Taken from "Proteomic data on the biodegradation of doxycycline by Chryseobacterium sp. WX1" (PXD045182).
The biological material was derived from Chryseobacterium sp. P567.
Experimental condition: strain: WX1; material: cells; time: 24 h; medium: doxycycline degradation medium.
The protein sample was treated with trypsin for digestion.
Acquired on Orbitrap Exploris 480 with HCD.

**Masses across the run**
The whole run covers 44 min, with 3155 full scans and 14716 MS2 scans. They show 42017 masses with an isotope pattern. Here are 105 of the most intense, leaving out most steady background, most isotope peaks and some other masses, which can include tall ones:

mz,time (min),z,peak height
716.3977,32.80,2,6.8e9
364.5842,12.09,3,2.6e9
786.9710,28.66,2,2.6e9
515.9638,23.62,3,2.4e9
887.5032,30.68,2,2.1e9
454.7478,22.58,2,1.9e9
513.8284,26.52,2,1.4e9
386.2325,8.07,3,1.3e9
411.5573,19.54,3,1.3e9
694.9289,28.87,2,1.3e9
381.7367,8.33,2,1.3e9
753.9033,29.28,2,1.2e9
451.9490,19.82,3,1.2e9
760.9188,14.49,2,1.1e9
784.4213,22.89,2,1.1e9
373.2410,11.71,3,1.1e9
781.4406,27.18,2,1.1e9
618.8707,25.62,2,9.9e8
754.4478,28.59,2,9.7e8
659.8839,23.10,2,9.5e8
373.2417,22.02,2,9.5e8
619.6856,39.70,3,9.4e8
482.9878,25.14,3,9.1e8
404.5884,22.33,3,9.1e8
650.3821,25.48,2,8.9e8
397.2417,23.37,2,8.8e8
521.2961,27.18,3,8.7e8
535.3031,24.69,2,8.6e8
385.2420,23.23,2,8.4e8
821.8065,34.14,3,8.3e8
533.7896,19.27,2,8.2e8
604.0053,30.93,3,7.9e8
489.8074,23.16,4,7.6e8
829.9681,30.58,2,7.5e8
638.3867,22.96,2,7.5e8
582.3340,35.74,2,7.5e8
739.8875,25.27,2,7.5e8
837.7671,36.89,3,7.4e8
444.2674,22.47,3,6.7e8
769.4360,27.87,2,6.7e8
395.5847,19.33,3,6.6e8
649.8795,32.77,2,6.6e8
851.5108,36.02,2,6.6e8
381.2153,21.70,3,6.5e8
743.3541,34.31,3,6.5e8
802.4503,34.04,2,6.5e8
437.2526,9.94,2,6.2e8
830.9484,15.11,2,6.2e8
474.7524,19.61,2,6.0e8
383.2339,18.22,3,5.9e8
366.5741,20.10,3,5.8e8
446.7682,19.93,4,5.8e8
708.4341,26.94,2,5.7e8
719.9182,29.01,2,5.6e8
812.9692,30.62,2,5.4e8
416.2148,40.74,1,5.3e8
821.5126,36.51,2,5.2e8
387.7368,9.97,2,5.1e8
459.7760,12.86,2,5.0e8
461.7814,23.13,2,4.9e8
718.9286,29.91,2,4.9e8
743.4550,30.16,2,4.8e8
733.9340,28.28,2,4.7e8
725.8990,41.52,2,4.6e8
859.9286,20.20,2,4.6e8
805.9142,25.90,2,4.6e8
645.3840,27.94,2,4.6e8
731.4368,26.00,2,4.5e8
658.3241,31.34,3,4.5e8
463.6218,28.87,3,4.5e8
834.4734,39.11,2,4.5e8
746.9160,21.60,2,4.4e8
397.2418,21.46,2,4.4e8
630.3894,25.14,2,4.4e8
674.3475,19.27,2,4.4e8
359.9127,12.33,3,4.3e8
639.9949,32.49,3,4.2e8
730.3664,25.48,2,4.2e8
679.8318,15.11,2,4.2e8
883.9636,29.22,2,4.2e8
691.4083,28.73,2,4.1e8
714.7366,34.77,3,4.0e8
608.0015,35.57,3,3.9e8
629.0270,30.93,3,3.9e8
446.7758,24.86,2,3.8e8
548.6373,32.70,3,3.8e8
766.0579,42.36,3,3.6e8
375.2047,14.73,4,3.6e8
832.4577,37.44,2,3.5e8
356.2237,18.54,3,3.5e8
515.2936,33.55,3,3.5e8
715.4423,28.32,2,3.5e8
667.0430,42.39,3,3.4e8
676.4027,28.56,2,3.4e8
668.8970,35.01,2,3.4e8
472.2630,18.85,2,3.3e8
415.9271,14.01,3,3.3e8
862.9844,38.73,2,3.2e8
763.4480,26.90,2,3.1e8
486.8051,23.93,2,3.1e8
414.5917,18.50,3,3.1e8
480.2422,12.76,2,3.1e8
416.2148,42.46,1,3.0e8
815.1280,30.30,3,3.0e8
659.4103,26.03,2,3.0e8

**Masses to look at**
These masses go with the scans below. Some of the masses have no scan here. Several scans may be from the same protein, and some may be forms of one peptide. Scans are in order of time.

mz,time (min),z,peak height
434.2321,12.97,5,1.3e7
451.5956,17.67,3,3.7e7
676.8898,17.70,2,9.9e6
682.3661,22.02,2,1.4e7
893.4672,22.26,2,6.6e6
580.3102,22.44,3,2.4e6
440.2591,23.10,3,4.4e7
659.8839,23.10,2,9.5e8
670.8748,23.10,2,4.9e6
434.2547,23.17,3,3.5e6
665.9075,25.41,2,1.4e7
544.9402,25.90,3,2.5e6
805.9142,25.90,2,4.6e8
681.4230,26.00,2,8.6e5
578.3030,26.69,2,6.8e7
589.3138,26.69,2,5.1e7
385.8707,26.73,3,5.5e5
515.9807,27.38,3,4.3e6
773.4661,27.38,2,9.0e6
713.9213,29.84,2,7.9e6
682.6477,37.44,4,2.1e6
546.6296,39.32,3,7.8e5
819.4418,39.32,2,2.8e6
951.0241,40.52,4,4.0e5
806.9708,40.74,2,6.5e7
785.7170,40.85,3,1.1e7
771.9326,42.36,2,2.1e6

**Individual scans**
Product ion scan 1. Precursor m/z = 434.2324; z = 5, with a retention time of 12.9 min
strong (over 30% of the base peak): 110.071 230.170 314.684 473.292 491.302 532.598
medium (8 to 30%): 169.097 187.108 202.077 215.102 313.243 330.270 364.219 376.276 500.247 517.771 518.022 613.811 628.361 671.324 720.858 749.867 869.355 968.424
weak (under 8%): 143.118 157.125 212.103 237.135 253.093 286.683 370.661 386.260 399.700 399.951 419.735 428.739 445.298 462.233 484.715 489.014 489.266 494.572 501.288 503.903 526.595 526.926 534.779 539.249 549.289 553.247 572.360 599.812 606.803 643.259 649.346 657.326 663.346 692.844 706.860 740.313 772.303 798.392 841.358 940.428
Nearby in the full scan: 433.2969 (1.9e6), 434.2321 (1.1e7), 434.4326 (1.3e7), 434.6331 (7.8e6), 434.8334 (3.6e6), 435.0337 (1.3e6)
Peak assignments: 376.276 [y1], 491.302 [y2], 628.361 [y3], 314.684 [y3^2], 364.219 [y4^2], 428.739 [y5^2], 534.779 [y7^2], 692.844 [y9^2], 462.233 [y9^3], 749.867 [y10^2], 500.247 [y10^3], 798.392 [y11^2], 532.598 [y11^3], 215.102 [b2], 572.360 [b3], 286.683 [b3^2], 720.858 [b10^2], 473.292 [y2-H2O], 419.735 [y5-H2O^2], 187.108 [a2], 212.103 [int. PN], 237.135 [int. VH], 253.093 [int. HD], 740.313 [int. PNC[Carbamidomethyl]RPD], 110.071 [Imm-H], 230.170 [tag ion]
What it could be:
1) VDK[TMT6plex]PNC[Carbamidomethyl]RPDEVHDK[TMT6plex] - secure
From: Large ribosomal subunit assembly factor BipA (typA, A0A411DHI4, Chryseobacterium indologenes)

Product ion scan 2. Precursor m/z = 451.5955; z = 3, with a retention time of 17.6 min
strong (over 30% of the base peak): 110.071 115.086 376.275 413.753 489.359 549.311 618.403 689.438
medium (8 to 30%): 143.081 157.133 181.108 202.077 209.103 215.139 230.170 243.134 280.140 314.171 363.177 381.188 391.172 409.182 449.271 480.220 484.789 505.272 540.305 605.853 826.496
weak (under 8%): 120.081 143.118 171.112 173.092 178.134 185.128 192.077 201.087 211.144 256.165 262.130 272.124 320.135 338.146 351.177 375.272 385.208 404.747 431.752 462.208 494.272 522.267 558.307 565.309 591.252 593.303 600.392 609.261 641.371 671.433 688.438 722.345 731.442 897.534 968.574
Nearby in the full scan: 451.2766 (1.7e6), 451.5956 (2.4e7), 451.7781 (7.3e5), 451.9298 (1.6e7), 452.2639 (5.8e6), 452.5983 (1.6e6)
Peak assignments: 376.275 [y1], 489.359 [y2], 618.403 [y3], 689.438 [y4], 826.496 [y5], 413.753 [y5^2], 897.534 [y6], 449.271 [y6^2], 968.574 [y7], 484.789 [y7^2], 549.311 [y8^2], 605.853 [y9^2], 641.371 [y10^2], 143.081 [b2], 256.165 [b3], 385.208 [b4], 600.392 [y3-H2O], 671.433 [y4-H2O], 404.747 [y5-H2O^2], 540.305 [y8-H2O^2], 115.086 [a2], 157.133 [int. AI-CO], 173.092 [int. EA-CO], 181.108 [int. AH-CO], 185.128 [int. AI], 201.087 [int. EA], 209.103 [int. AH], 215.139 [int. IE-CO], 243.134 [int. IE], 272.124 [int. EAA], 280.140 [int. AAH], 314.171 [int. AIE], 320.135 [int. HAE-H2O], 338.146 [int. HAE], 351.177 [int. AAHA], 409.182 [int. EAAH], 110.071 [Imm-H], 230.170 [tag ion]
What it could be:
1) AAIEAAHAELK[TMT6plex] - secure
From: Chaperone protein DnaK (dnaK, A0A411DJJ7, Chryseobacterium indologenes)

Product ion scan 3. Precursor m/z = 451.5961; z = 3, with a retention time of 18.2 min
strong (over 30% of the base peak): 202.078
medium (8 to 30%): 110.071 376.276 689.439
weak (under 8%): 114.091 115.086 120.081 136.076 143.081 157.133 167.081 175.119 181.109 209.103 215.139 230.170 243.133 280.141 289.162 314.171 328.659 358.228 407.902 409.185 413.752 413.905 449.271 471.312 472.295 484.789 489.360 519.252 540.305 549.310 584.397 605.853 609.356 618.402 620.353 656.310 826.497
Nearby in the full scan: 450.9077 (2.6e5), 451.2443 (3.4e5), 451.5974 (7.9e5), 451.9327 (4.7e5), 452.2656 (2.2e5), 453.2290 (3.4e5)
Same precursor as scan 2. Recurring here: scan 2's y3, y4, y5, y5^2, y6^2, y7^2, y8^2 and y9^2.
Peak assignments: 376.276 [y1], 489.360 [y2], 618.402 [y3], 689.439 [y4], 826.497 [y5], 413.752 [y5^2], 449.271 [y6^2], 484.789 [y7^2], 549.310 [y8^2], 605.853 [y9^2], 143.081 [b2], 540.305 [y8-H2O^2], 115.086 [a2], 280.141 [int. AAH], 314.171 [int. AIE], 409.185 [int. EAAH], 110.071 [Imm-H], 230.170 [tag ion]
What it could be:
1) AAIEAAHAELK[TMT6plex] - secure
From: Chaperone protein DnaK (dnaK, A0A411DJJ7, Chryseobacterium indologenes)

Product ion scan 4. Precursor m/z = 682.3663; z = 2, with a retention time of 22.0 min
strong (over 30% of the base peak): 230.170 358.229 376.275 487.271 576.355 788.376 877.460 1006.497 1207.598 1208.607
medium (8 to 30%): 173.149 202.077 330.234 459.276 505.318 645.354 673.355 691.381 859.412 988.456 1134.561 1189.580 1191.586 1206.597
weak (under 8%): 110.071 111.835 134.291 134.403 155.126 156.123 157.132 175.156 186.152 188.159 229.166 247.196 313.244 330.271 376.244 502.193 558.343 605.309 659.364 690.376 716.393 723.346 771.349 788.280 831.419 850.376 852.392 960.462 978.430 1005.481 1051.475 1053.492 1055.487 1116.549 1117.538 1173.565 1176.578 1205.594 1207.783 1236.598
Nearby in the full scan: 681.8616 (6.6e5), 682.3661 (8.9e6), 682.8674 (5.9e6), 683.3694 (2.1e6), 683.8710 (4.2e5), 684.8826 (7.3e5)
Peak assignments: 376.275 [y1], 505.318 [y2], 576.355 [y3], 691.381 [y4], 877.460 [y5], 1006.497 [y6], 358.229 [b1], 487.271 [b2], 673.355 [b3], 788.376 [b4], 859.412 [b5], 988.456 [b6], 558.343 [y3-H2O], 771.349 [b4-NH3], 330.234 [a1], 459.276 [a2], 645.354 [a3], 831.419 [a5], 960.462 [a6], 502.193 [int. EWDA], 230.170 [tag ion]
What it could be:
1) [TMT6plex]-QEWDAEK[TMT6plex] - secure
From: Cytochrome c oxidase accessory protein CcoG (ccoG, A0A411DLJ7, Chryseobacterium indologenes)

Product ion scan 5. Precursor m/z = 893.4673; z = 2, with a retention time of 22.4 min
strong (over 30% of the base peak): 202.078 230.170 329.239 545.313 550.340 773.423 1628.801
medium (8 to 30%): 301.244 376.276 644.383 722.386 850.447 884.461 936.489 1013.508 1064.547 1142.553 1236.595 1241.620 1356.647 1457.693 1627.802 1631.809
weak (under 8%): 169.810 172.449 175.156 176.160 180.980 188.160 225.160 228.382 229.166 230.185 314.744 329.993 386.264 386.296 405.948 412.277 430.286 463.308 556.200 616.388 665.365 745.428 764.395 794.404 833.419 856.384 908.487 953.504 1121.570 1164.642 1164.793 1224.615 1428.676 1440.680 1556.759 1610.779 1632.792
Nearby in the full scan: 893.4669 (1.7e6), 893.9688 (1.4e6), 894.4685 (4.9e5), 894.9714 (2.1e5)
Peak assignments: 376.276 [y1], 463.308 [y2], 550.340 [y3], 665.365 [y4], 722.386 [y5], 850.447 [y6], 1013.508 [y7], 1142.553 [y8], 1241.620 [y9], 1356.647 [y10], 1457.693 [y11], 329.239 [b1], 430.286 [b2], 545.313 [b3], 644.383 [b4], 773.423 [b5], 936.489 [b6], 1064.547 [b7], 1121.570 [b8], 1236.595 [b9], 833.419 [y6-NH3], 1440.680 [y11-NH3], 412.277 [b2-H2O], 301.244 [a1], 616.388 [a4], 745.428 [a5], 908.487 [a6], 884.461 [prec-H2O^2], 230.170 [tag ion]
What it could be:
1) [TMT6plex]-VTDVEYQGDSSK[TMT6plex] - secure
From: PSP1 C-terminal domain-containing protein (EG352_15770, A0AAD0YXK6, Chryseobacterium indologenes)

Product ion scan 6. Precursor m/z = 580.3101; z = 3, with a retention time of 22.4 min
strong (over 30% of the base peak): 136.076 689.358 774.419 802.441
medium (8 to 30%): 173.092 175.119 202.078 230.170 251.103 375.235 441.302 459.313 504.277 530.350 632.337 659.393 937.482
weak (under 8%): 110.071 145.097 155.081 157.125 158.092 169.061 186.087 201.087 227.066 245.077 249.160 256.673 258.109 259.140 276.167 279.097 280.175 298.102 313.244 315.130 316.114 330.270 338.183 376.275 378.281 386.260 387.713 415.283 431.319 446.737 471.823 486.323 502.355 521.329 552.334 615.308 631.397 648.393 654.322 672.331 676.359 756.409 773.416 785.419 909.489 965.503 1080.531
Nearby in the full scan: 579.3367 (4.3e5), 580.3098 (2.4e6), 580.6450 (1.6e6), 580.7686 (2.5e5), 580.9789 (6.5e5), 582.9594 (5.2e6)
Peak assignments: 175.119 [y1], 276.167 [y2], 375.235 [y3], 504.277 [y4], 632.337 [y5], 689.358 [y6], 802.441 [y7], 965.503 [y8], 1080.531 [y9], 459.313 [b2], 530.350 [b3], 659.393 [b4], 774.419 [b5], 387.713 [b5^2], 937.482 [b6], 158.092 [y1-NH3], 259.140 [y2-NH3], 615.308 [y5-NH3], 672.331 [y6-NH3], 785.419 [y7-NH3], 441.302 [b2-H2O], 256.673 [b3-H2O^2], 756.409 [b5-H2O], 330.270 [a1], 431.319 [a2], 502.355 [a3], 631.397 [a4], 909.489 [a6], 145.097 [int. TA-CO], 155.081 [int. TA-H2O], 173.092 [int. TA], 186.087 [int. GQ], 201.087 [int. AE], 227.066 [int. ED-H2O], 245.077 [int. ED], 251.103 [int. DY-CO], 258.109 [int. QE], 279.097 [int. DY], 298.102 [int. AED-H2O], 315.130 [int. GQE], 316.114 [int. AED], 136.076 [Imm-Y], 230.170 [tag ion]
What it could be:
1) K[TMT6plex]TAEDYLGQEVTR - probable
From: Chaperone protein DnaK (dnaK, A0A411DJJ7, Chryseobacterium indologenes)

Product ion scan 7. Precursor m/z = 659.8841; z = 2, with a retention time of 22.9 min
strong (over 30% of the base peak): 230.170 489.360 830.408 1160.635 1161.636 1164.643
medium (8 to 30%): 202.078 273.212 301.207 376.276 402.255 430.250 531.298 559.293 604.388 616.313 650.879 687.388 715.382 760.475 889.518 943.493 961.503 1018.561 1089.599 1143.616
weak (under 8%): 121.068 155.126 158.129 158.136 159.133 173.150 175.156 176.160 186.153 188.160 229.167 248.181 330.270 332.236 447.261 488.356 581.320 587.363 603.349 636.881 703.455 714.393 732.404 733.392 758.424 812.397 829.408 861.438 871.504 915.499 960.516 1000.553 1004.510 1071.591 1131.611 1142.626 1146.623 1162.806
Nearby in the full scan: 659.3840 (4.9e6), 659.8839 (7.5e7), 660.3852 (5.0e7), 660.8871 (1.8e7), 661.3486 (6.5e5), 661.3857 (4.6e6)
Peak assignments: 376.276 [y1], 489.360 [y2], 604.388 [y3], 703.455 [y4], 760.475 [y5], 889.518 [y6], 1018.561 [y7], 301.207 [b1], 430.250 [b2], 559.293 [b3], 616.313 [b4], 715.382 [b5], 830.408 [b6], 943.493 [b7], 587.363 [y3-NH3], 871.504 [y6-H2O], 1000.553 [y7-H2O], 812.397 [b6-H2O], 273.212 [a1], 402.255 [a2], 531.298 [a3], 687.388 [a5], 915.499 [a7], 650.879 [prec-H2O^2], 230.170 [tag ion]
What it could be:
1) [TMT6plex]-AEEGVDLK[TMT6plex] - secure
From: Chaperone protein DnaK (dnaK, A0A411DJJ7, Chryseobacterium indologenes)

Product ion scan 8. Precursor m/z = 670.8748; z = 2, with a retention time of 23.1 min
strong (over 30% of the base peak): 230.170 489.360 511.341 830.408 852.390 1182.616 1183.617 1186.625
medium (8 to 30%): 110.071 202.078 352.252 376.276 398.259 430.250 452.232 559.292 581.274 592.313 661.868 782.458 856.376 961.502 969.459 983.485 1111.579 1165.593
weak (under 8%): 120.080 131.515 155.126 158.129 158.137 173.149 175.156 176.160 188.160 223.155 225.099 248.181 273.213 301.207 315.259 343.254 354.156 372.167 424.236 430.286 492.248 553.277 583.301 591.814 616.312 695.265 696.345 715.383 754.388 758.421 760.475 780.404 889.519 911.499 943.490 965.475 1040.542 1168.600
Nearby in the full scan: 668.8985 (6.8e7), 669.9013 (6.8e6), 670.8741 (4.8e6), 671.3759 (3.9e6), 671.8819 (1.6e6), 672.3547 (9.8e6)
Peak assignments: -
What it could be: unidentified

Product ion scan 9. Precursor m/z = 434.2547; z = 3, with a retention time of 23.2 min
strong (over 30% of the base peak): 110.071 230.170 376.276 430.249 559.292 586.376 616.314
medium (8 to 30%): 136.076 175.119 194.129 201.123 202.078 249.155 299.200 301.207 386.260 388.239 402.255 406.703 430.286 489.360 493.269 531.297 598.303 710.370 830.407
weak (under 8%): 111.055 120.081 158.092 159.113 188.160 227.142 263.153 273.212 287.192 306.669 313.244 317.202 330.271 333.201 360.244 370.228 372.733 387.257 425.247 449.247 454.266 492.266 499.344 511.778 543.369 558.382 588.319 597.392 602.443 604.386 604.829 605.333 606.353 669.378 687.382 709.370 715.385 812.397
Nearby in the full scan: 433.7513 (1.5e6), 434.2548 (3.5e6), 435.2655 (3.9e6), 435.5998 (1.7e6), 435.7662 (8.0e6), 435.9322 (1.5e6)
Relative to scan 7, the neutral mass is about 18.01 Da lighter. Shared peaks include that scan's b1, b2, b3, b4, b5, y1 and y2. Shifted by that mass: that scan's b6 to 812.397, y3 to 586.376.
Peak assignments: 376.276 [y1], 489.360 [y2], 586.376 [y3], 301.207 [b1], 430.249 [b2], 559.292 [b3], 616.314 [b4], 715.385 [b5], 812.397 [b6], 492.266 [y7-NH3^2], 598.303 [b4-H2O], 273.212 [a1], 402.255 [a2], 531.297 [a3], 588.319 [a4], 230.170 [tag ion]
What it could be:
1) [TMT6plex]-AEEGVD[Dehydrated]LK[TMT6plex] - probable
From: Chaperone protein DnaK (dnaK, A0A411DJJ7, Chryseobacterium indologenes)

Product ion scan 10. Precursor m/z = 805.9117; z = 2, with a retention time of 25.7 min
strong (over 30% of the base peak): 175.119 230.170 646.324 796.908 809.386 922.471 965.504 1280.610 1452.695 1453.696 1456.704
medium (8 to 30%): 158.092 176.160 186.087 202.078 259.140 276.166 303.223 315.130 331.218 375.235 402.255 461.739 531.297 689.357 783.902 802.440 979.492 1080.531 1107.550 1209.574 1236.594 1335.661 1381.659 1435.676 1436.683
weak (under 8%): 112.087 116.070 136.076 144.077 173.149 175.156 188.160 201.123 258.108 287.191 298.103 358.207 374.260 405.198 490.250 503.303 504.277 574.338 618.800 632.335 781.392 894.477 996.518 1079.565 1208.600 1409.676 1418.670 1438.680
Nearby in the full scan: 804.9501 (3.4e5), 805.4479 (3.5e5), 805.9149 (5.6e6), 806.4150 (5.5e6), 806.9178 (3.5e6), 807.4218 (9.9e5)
Relative to scan 6, the neutral mass is about 128.10 Da lighter. The peaks in common include that scan's y2, y3, y4, y5, y6, y7, y8 and y9. Shifted by that mass: scan 6's b2 to 331.218 (b1 here), b3 to 402.255 (b2 here), b4 to 531.297 (b3 here), b5 to 646.324 (b4 here), b6 to 809.386 (b5 here).
Peak assignments: 175.119 [y1], 276.166 [y2], 375.235 [y3], 504.277 [y4], 632.335 [y5], 689.357 [y6], 802.440 [y7], 965.504 [y8], 1080.531 [y9], 1209.574 [y10], 1280.610 [y11], 331.218 [b1], 402.255 [b2], 531.297 [b3], 646.324 [b4], 809.386 [b5], 922.471 [b6], 979.492 [b7], 1107.550 [b8], 1236.594 [b9], 1335.661 [b10], 158.092 [y1-NH3], 259.140 [y2-NH3], 358.207 [y3-NH3], 303.223 [a1], 374.260 [a2], 503.303 [a3], 781.392 [a5], 894.477 [a6], 1208.600 [a9], 796.908 [prec-H2O^2], 186.087 [int. GQ], 201.123 [int. VT], 258.108 [int. QE], 315.130 [int. GQE], 112.087 [Imm-R-NH3], 136.076 [Imm-Y], 230.170 [tag ion]
What it could be:
1) [TMT6plex]-TAEDYLGQEVTR - secure
From: Chaperone protein DnaK (dnaK, A0A411DJJ7, Chryseobacterium indologenes)

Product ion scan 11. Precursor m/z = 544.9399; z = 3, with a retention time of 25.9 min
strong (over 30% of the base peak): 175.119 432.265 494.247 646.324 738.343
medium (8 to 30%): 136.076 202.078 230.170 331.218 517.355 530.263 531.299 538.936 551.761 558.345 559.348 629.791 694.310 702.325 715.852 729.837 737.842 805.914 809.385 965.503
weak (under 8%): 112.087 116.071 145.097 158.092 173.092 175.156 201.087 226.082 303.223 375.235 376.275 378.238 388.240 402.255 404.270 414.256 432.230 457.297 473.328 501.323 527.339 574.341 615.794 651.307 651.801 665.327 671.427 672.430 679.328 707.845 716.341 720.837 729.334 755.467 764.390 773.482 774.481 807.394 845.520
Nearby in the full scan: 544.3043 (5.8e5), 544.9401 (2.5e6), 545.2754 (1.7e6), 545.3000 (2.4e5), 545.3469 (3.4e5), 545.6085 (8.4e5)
Against scan 10, the neutral mass is about 21.99 Da heavier. The peaks in common include that scan's b1, b2, b3, b4, b5, y1 and y3.
Peak assignments: 175.119 [y1], 375.235 [y3], 494.247 [y8^2], 551.761 [y9^2], 651.801 [y11^2], 331.218 [b1], 402.255 [b2], 531.299 [b3], 646.324 [b4], 809.385 [b5], 158.092 [y1-NH3], 694.310 [y6-NH3], 807.394 [y7-NH3], 303.223 [a1], 538.936 [prec-H2O^3], 173.092 [int. AE-CO], 201.087 [int. AE], 112.087 [Imm-R-NH3], 136.076 [Imm-Y], 230.170 [tag ion]
What it could be:
1) [TMT6plex]-TAEDYLGQEVTR plus a sodium ion in place of a proton (+21.982 Da), site not determined - probable
From: Chaperone protein DnaK (dnaK, A0A411DJJ7, Chryseobacterium indologenes)

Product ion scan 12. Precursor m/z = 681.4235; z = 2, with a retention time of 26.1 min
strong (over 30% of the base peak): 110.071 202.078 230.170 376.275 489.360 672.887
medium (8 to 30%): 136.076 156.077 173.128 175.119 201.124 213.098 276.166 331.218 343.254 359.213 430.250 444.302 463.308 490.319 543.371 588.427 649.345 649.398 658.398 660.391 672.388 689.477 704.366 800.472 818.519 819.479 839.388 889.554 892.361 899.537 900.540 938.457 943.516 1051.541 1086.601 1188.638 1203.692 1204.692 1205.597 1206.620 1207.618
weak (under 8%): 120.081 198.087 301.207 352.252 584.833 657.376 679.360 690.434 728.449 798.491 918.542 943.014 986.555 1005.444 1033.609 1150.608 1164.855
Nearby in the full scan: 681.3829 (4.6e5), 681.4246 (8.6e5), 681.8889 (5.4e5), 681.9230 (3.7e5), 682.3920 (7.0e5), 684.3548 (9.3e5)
Peak assignments: 376.275 [y1], 463.308 [y2], 690.434 [y4], 819.479 [y5], 918.542 [y6], 331.218 [b1], 444.302 [b2], 543.371 [b3], 800.472 [b5], 899.537 [b6], 900.540 [y6-H2O], 230.170 [tag ion]
What it could be:
1) [TMT6plex]-TLVEQVSK[TMT6plex] - secure
From: DUF4377 domain-containing protein (EG352_05805, A0AAD1DXB5, Chryseobacterium indologenes)

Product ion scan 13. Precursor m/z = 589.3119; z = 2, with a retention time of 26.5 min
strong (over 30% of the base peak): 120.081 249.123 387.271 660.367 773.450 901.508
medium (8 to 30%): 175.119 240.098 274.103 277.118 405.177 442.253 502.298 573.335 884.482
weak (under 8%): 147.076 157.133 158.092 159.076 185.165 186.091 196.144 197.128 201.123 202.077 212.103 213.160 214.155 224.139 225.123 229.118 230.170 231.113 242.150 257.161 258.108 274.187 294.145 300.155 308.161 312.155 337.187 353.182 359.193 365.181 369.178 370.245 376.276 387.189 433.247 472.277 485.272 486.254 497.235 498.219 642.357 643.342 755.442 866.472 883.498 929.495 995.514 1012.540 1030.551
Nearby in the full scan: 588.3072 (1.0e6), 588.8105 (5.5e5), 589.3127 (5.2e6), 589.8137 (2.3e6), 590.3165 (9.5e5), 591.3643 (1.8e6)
Peak assignments: 175.119 [y1], 274.187 [y2], 387.271 [y3], 502.298 [y4], 573.335 [y5], 660.367 [y6], 773.450 [y7], 901.508 [y8], 1030.551 [y9], 277.118 [b2], 405.177 [b3], 158.092 [y1-NH3], 257.161 [y2-NH3], 370.245 [y3-NH3], 485.272 [y4-NH3], 642.357 [y6-H2O], 643.342 [y6-NH3], 755.442 [y7-H2O], 883.498 [y8-H2O], 884.482 [y8-NH3], 442.253 [y8-H2O^2], 1012.540 [y9-H2O], 249.123 [a2], 159.076 [int. SA], 185.165 [int. LV-CO], 201.123 [int. LS], 213.160 [int. LV], 214.155 [int. QL-CO], 229.118 [int. DL], 240.098 [int. EQ-H2O], 242.150 [int. QL], 258.108 [int. EQ], 274.103 [int. SAD], 300.155 [int. ADL], 387.189 [int. LSAD], 120.081 [Imm-F]
What it could be:
1) FEQLSADLVR - secure
From: Chaperone protein DnaK (dnaK, A0A411DJJ7, Chryseobacterium indologenes)

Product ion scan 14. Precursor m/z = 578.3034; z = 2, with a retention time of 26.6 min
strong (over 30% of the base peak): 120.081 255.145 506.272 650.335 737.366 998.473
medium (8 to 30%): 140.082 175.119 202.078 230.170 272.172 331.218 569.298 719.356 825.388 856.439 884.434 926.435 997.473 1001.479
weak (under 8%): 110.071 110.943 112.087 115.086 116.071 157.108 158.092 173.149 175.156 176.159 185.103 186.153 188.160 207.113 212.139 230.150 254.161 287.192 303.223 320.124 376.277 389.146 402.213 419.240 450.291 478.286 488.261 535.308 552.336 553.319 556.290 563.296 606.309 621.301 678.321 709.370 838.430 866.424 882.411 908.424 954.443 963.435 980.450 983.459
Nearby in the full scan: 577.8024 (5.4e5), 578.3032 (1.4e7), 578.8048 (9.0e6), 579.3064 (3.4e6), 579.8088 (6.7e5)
Peak assignments: 175.119 [y1], 272.172 [y2], 419.240 [y3], 506.272 [y4], 621.301 [y5], 678.321 [y6], 825.388 [y7], 331.218 [b1], 478.286 [b2], 535.308 [b3], 650.335 [b4], 737.366 [b5], 884.434 [b6], 157.108 [y1-H2O], 158.092 [y1-NH3], 254.161 [y2-H2O], 255.145 [y2-NH3], 402.213 [y3-NH3], 488.261 [y4-H2O], 719.356 [b5-H2O], 866.424 [b6-H2O], 303.223 [a1], 450.291 [a2], 709.370 [a5], 856.439 [a6], 569.298 [prec-H2O^2], 320.124 [int. FGD], 112.087 [Imm-R-NH3], 120.081 [Imm-F], 230.170 [tag ion]
What it could be:
1) [TMT6plex]-TFGDSFPR - secure
From: Alpha/beta hydrolase (EU348_19625, A0A411DSD0, Chryseobacterium indologenes)

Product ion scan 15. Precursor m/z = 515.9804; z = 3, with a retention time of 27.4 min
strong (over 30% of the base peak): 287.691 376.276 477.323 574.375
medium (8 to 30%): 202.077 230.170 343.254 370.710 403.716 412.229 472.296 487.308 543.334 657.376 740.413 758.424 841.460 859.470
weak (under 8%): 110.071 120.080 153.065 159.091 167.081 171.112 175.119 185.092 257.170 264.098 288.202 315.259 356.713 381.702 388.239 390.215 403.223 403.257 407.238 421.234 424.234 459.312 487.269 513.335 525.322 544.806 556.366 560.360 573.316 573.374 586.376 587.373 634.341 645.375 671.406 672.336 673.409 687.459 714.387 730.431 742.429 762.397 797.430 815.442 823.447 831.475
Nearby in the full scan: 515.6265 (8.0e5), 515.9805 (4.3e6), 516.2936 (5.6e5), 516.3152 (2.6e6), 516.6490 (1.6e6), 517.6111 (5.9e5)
Peak assignments: 376.276 [y1], 477.323 [y2], 574.375 [y3], 287.691 [y3^2], 687.459 [y4], 343.254 [b1], 472.296 [b2], 543.334 [b3], 657.376 [b4], 758.424 [b5], 859.470 [b6], 459.312 [y2-H2O], 556.366 [y3-H2O], 525.322 [b3-H2O], 740.413 [b5-H2O], 841.460 [b6-H2O], 315.259 [a1], 730.431 [a5], 831.475 [a6], 230.170 [tag ion]
What it could be:
1) [TMT6plex]-IEANTTIPTK[TMT6plex] - secure
From: Chaperone protein DnaK (dnaK, A0A411DJJ7, Chryseobacterium indologenes)

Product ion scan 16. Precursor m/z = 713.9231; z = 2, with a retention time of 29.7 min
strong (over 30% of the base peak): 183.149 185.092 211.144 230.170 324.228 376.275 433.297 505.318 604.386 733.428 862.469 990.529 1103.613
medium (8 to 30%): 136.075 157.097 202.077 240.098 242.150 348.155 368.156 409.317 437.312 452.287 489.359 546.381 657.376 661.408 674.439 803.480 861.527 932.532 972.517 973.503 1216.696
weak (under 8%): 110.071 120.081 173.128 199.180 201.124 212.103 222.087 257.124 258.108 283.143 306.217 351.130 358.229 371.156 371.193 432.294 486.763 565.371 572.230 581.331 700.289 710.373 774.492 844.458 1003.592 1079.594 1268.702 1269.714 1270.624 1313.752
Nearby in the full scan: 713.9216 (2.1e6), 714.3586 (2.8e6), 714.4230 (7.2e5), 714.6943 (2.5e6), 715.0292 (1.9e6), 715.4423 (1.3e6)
Peak assignments: 376.275 [y1], 505.318 [y2], 604.386 [y3], 733.428 [y4], 862.469 [y5], 990.529 [y6], 1103.613 [y7], 1216.696 [y8], 1313.752 [y9], 657.376 [y9^2], 211.144 [b2], 324.228 [b3], 437.312 [b4], 565.371 [b5], 844.458 [y5-H2O], 972.517 [y6-H2O], 973.503 [y6-NH3], 486.763 [y6-H2O^2], 306.217 [b3-H2O], 183.149 [a2], 409.317 [a4], 240.098 [int. QE-H2O], 242.150 [int. IQ], 258.108 [int. QE], 371.193 [int. IQE], 452.287 [int. PIIQ], 581.331 [int. PIIQE], 710.373 [int. PIIQEE], 230.170 [tag ion]
What it could be:
1) IPIIQEEVEK[TMT6plex] - secure
From: Chaperone protein DnaK (dnaK, A0A411DJJ7, Chryseobacterium indologenes)

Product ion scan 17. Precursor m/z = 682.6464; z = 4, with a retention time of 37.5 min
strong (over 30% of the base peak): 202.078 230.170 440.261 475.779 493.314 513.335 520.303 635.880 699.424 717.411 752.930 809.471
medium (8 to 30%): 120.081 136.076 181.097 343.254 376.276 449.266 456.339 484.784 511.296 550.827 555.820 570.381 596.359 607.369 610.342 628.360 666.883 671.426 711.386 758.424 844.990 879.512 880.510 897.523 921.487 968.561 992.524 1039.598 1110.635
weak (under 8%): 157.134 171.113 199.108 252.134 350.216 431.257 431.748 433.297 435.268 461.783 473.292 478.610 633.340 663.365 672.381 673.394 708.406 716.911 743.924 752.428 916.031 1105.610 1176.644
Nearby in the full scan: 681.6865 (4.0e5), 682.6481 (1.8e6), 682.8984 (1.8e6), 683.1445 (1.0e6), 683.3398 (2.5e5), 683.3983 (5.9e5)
Peak assignments: 376.276 [y1], 513.335 [y2], 628.360 [y3], 493.314 [y4^2], 550.827 [y5^2], 607.369 [y6^2], 635.880 [y7^2], 717.411 [y8^2], 478.610 [y8^3], 752.930 [y9^2], 809.471 [y10^2], 844.990 [y11^2], 880.510 [y12^2], 916.031 [y13^2], 343.254 [b1], 456.339 [b2], 570.381 [b3], 699.424 [b4], 897.523 [b6], 968.561 [b7], 1039.598 [b8], 1110.635 [b9], 1176.644 [b18^2], 708.406 [y8-H2O^2], 743.924 [y9-H2O^2], 879.512 [b6-H2O], 671.426 [a4], 171.113 [int. GL], 181.097 [int. PT-H2O], 199.108 [int. PT], 473.292 [int. DK[TMT6plex]], 136.076 [Imm-Y], 230.170 [tag ion]
What it could be:
1) [TMT6plex]-IINEPTAAALAYGLDK[TMT6plex]N[Deamidated]HK[TMT6plex] - secure
From: Chaperone protein DnaK (dnaK, A0A411DJJ7, Chryseobacterium indologenes)

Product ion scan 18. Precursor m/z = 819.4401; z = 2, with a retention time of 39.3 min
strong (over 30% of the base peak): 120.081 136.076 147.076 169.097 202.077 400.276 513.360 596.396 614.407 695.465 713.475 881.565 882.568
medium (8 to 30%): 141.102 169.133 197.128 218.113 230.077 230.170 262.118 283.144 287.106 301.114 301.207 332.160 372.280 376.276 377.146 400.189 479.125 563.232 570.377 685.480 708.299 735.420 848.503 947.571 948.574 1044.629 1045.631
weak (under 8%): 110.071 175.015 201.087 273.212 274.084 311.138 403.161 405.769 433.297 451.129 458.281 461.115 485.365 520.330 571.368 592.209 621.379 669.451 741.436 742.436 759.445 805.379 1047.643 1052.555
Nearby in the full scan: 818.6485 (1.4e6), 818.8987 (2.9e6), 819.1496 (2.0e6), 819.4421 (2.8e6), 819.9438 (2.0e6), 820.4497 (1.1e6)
Peak assignments: 147.076 [y1], 218.113 [y2], 301.207 [b1], 400.276 [b2], 513.360 [b3], 614.407 [b4], 713.475 [b5], 881.565 [b7], 1044.629 [b8], 201.087 [y2-NH3], 596.396 [b4-H2O], 695.465 [b5-H2O], 273.212 [a1], 372.280 [a2], 485.365 [a3], 685.480 [a5], 141.102 [int. PA-CO], 169.097 [int. PA], 169.133 [int. VP-CO], 197.128 [int. VP], 230.077 [int. ND], 262.118 [int. FN], 283.144 [int. YF-CO], 301.114 [int. NDA], 311.138 [int. YF], 332.160 [int. PAY], 377.146 [int. FND], 708.299 [int. PAYFND], 120.081 [Imm-F], 136.076 [Imm-Y], 230.170 [tag ion], 882.568 [b7 13C]
What it could be:
1) [TMT6plex]-AVITVPAYFNDAQ - secure
From: Chaperone protein DnaK (dnaK, A0A411DJJ7, Chryseobacterium indologenes)

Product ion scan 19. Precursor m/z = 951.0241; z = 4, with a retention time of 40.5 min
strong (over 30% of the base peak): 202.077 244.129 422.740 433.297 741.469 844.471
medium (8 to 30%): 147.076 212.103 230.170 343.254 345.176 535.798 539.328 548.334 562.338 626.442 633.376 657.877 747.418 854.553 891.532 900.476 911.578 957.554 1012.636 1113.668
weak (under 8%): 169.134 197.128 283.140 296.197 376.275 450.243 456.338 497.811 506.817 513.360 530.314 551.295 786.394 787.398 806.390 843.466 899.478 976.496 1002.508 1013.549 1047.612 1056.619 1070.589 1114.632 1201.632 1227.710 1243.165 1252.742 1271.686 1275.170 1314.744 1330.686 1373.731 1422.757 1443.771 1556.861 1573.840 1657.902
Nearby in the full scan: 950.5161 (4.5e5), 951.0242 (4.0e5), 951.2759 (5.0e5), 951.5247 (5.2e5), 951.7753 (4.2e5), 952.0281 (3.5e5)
Peak assignments: 376.275 [y1], 433.297 [y2], 562.338 [y3], 633.376 [y4], 747.418 [y5], 844.471 [y6], 422.740 [y6^2], 957.554 [y7], 1056.619 [y8], 1252.742 [y10], 891.532 [y13^2], 343.254 [b1], 456.338 [b2], 513.360 [b3], 626.442 [b4], 741.469 [b5], 854.553 [b6], 911.578 [b7], 1113.668 [b9], 1227.710 [b10], 1314.744 [b11], 1573.840 [b13], 1275.170 [b20^2], 1422.757 [b23^2], 1070.589 [y16-NH3^2], 169.134 [int. PV-CO], 197.128 [int. PV], 212.103 [int. PN], 283.140 [int. PNA], 296.197 [int. PVV], 530.314 [int. GK[TMT6plex]D], 230.170 [tag ion]
What it could be:
1) [TMT6plex]-IIGIDLGTTNSC[Carbamidomethyl]VAVM[Oxidation]EGK[TMT6plex]DPVVIPNAEGK[TMT6plex] - secure
From: Chaperone protein DnaK (dnaK, A0A411DJJ7, Chryseobacterium indologenes)

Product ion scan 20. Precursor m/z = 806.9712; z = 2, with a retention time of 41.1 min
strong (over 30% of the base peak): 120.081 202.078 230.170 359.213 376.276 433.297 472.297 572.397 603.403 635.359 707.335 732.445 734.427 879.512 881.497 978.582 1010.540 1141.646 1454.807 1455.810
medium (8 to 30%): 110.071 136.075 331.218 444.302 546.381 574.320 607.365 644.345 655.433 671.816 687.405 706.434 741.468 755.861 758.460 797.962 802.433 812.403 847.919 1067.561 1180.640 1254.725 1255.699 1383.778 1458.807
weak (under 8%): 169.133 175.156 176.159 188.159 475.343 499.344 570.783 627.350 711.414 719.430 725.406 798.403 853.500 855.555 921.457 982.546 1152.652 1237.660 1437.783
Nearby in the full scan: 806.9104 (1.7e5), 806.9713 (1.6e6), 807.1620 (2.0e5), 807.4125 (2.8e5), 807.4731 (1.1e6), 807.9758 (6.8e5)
Peak assignments: 376.276 [y1], 433.297 [y2], 546.381 [y3], 603.403 [y4], 732.445 [y5], 879.512 [y6], 978.582 [y7], 1141.646 [y8], 1254.725 [y9], 359.213 [b1], 472.297 [b2], 635.359 [b3], 734.427 [b4], 881.497 [b5], 1010.540 [b6], 1067.561 [b7], 1180.640 [b8], 1237.660 [b9], 331.218 [a1], 444.302 [a2], 607.365 [a3], 706.434 [a4], 853.500 [a5], 982.546 [a6], 1152.652 [a8], 797.962 [prec-H2O^2], 120.081 [Imm-F], 136.075 [Imm-Y], 230.170 [tag ion]
What it could be:
1) [TMT6plex]-ELYVFEGLGK[TMT6plex] - secure
From: Large ribosomal subunit assembly factor BipA (typA, A0A411DHI4, Chryseobacterium indologenes)

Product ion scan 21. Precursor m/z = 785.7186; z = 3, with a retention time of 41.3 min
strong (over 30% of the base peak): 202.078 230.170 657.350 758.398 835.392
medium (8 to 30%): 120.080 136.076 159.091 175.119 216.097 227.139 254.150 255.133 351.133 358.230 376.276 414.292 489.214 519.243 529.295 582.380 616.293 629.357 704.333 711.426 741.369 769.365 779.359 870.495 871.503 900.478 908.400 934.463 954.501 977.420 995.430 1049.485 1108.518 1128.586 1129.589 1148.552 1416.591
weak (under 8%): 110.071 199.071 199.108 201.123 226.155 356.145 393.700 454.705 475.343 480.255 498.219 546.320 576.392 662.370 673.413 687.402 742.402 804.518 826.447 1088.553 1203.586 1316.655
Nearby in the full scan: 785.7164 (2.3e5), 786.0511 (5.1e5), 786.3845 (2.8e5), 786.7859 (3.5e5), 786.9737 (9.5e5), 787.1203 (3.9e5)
Peak assignments: 175.119 [y1], 480.255 [y4], 835.392 [y7], 934.463 [y8], 1049.485 [y9], 1148.552 [y10], 519.243 [b2], 616.293 [b3], 779.359 [b4], 908.400 [b5], 995.430 [b6], 1108.518 [b7], 977.420 [b6-H2O], 356.145 [int. PEE], 120.080 [Imm-F], 136.076 [Imm-Y], 230.170 [tag ion]
What it could be:
1) [TMT6plex]-C[Carbamidomethyl]EPYESLVVDVPEEFASR - secure
From: Large ribosomal subunit assembly factor BipA (typA, A0A411DHI4, Chryseobacterium indologenes)

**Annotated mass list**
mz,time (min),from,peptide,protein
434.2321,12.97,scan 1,VDK[TMT6plex]PNC[Carbamidomethyl]RPDEVHDK[TMT6plex],typA
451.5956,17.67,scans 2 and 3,AAIEAAHAELK[TMT6plex],dnaK
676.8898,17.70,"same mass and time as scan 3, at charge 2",AAIEAAHAELK[TMT6plex],dnaK
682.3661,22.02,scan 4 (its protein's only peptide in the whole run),[TMT6plex]-QEWDAEK[TMT6plex],ccoG (rests on one peptide)
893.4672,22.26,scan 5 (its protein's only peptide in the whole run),[TMT6plex]-VTDVEYQGDSSK[TMT6plex],PSP1 C-terminal domain-containing protein (A0AAD0YXK6) (rests on one peptide)
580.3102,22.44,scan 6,K[TMT6plex]TAEDYLGQEVTR,dnaK
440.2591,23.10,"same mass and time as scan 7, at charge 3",[TMT6plex]-AEEGVDLK[TMT6plex],dnaK
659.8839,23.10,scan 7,[TMT6plex]-AEEGVDLK[TMT6plex],dnaK
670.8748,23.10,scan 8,unlabelled,-
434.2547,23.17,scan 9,[TMT6plex]-AEEGVD[Dehydrated]LK[TMT6plex],dnaK
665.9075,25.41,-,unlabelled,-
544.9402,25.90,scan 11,"[TMT6plex]-TAEDYLGQEVTR plus a sodium ion in place of a proton (+21.982 Da), site not determined",dnaK
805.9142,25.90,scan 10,[TMT6plex]-TAEDYLGQEVTR,dnaK
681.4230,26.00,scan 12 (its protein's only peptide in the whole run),[TMT6plex]-TLVEQVSK[TMT6plex],DUF4377 domain-containing protein (A0AAD1DXB5) (rests on one peptide)
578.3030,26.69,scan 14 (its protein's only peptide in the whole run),[TMT6plex]-TFGDSFPR,Alpha/beta hydrolase (A0A411DSD0) (rests on one peptide)
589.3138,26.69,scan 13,FEQLSADLVR,dnaK
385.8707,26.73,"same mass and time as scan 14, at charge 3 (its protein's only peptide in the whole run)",[TMT6plex]-TFGDSFPR,Alpha/beta hydrolase (A0A411DSD0) (rests on one peptide)
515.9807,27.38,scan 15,[TMT6plex]-IEANTTIPTK[TMT6plex],dnaK
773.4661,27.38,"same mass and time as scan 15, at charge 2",[TMT6plex]-IEANTTIPTK[TMT6plex],dnaK
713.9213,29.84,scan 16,IPIIQEEVEK[TMT6plex],dnaK
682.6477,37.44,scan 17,[TMT6plex]-IINEPTAAALAYGLDK[TMT6plex]N[Deamidated]HK[TMT6plex],dnaK
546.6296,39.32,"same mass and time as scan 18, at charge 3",[TMT6plex]-AVITVPAYFNDAQ,dnaK
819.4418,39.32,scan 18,[TMT6plex]-AVITVPAYFNDAQ,dnaK
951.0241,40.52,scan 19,[TMT6plex]-IIGIDLGTTNSC[Carbamidomethyl]VAVM[Oxidation]EGK[TMT6plex]DPVVIPNAEGK[TMT6plex],dnaK
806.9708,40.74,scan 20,[TMT6plex]-ELYVFEGLGK[TMT6plex],typA
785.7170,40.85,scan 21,[TMT6plex]-C[Carbamidomethyl]EPYESLVVDVPEEFASR,typA
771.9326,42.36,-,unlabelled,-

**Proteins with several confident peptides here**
- Scans 1, 20 and 21: 3 peptides of Large ribosomal subunit assembly factor BipA (typA, A0A411DHI4, Chryseobacterium indologenes). These scans cover residues 129-142, 250-259 and 394-411 of its 601 residues.
- Scans 2, 3, 6, 7, 9, 10, 11, 13, 15, 16, 17, 18 and 19: 10 peptides of Chaperone protein DnaK (dnaK, A0A411DJJ7, Chryseobacterium indologenes). These scans cover residues 4-33, 123-148, 166-184, 240-247, 299-308, 340-349, 406-415 and 557-567 of its 632 residues.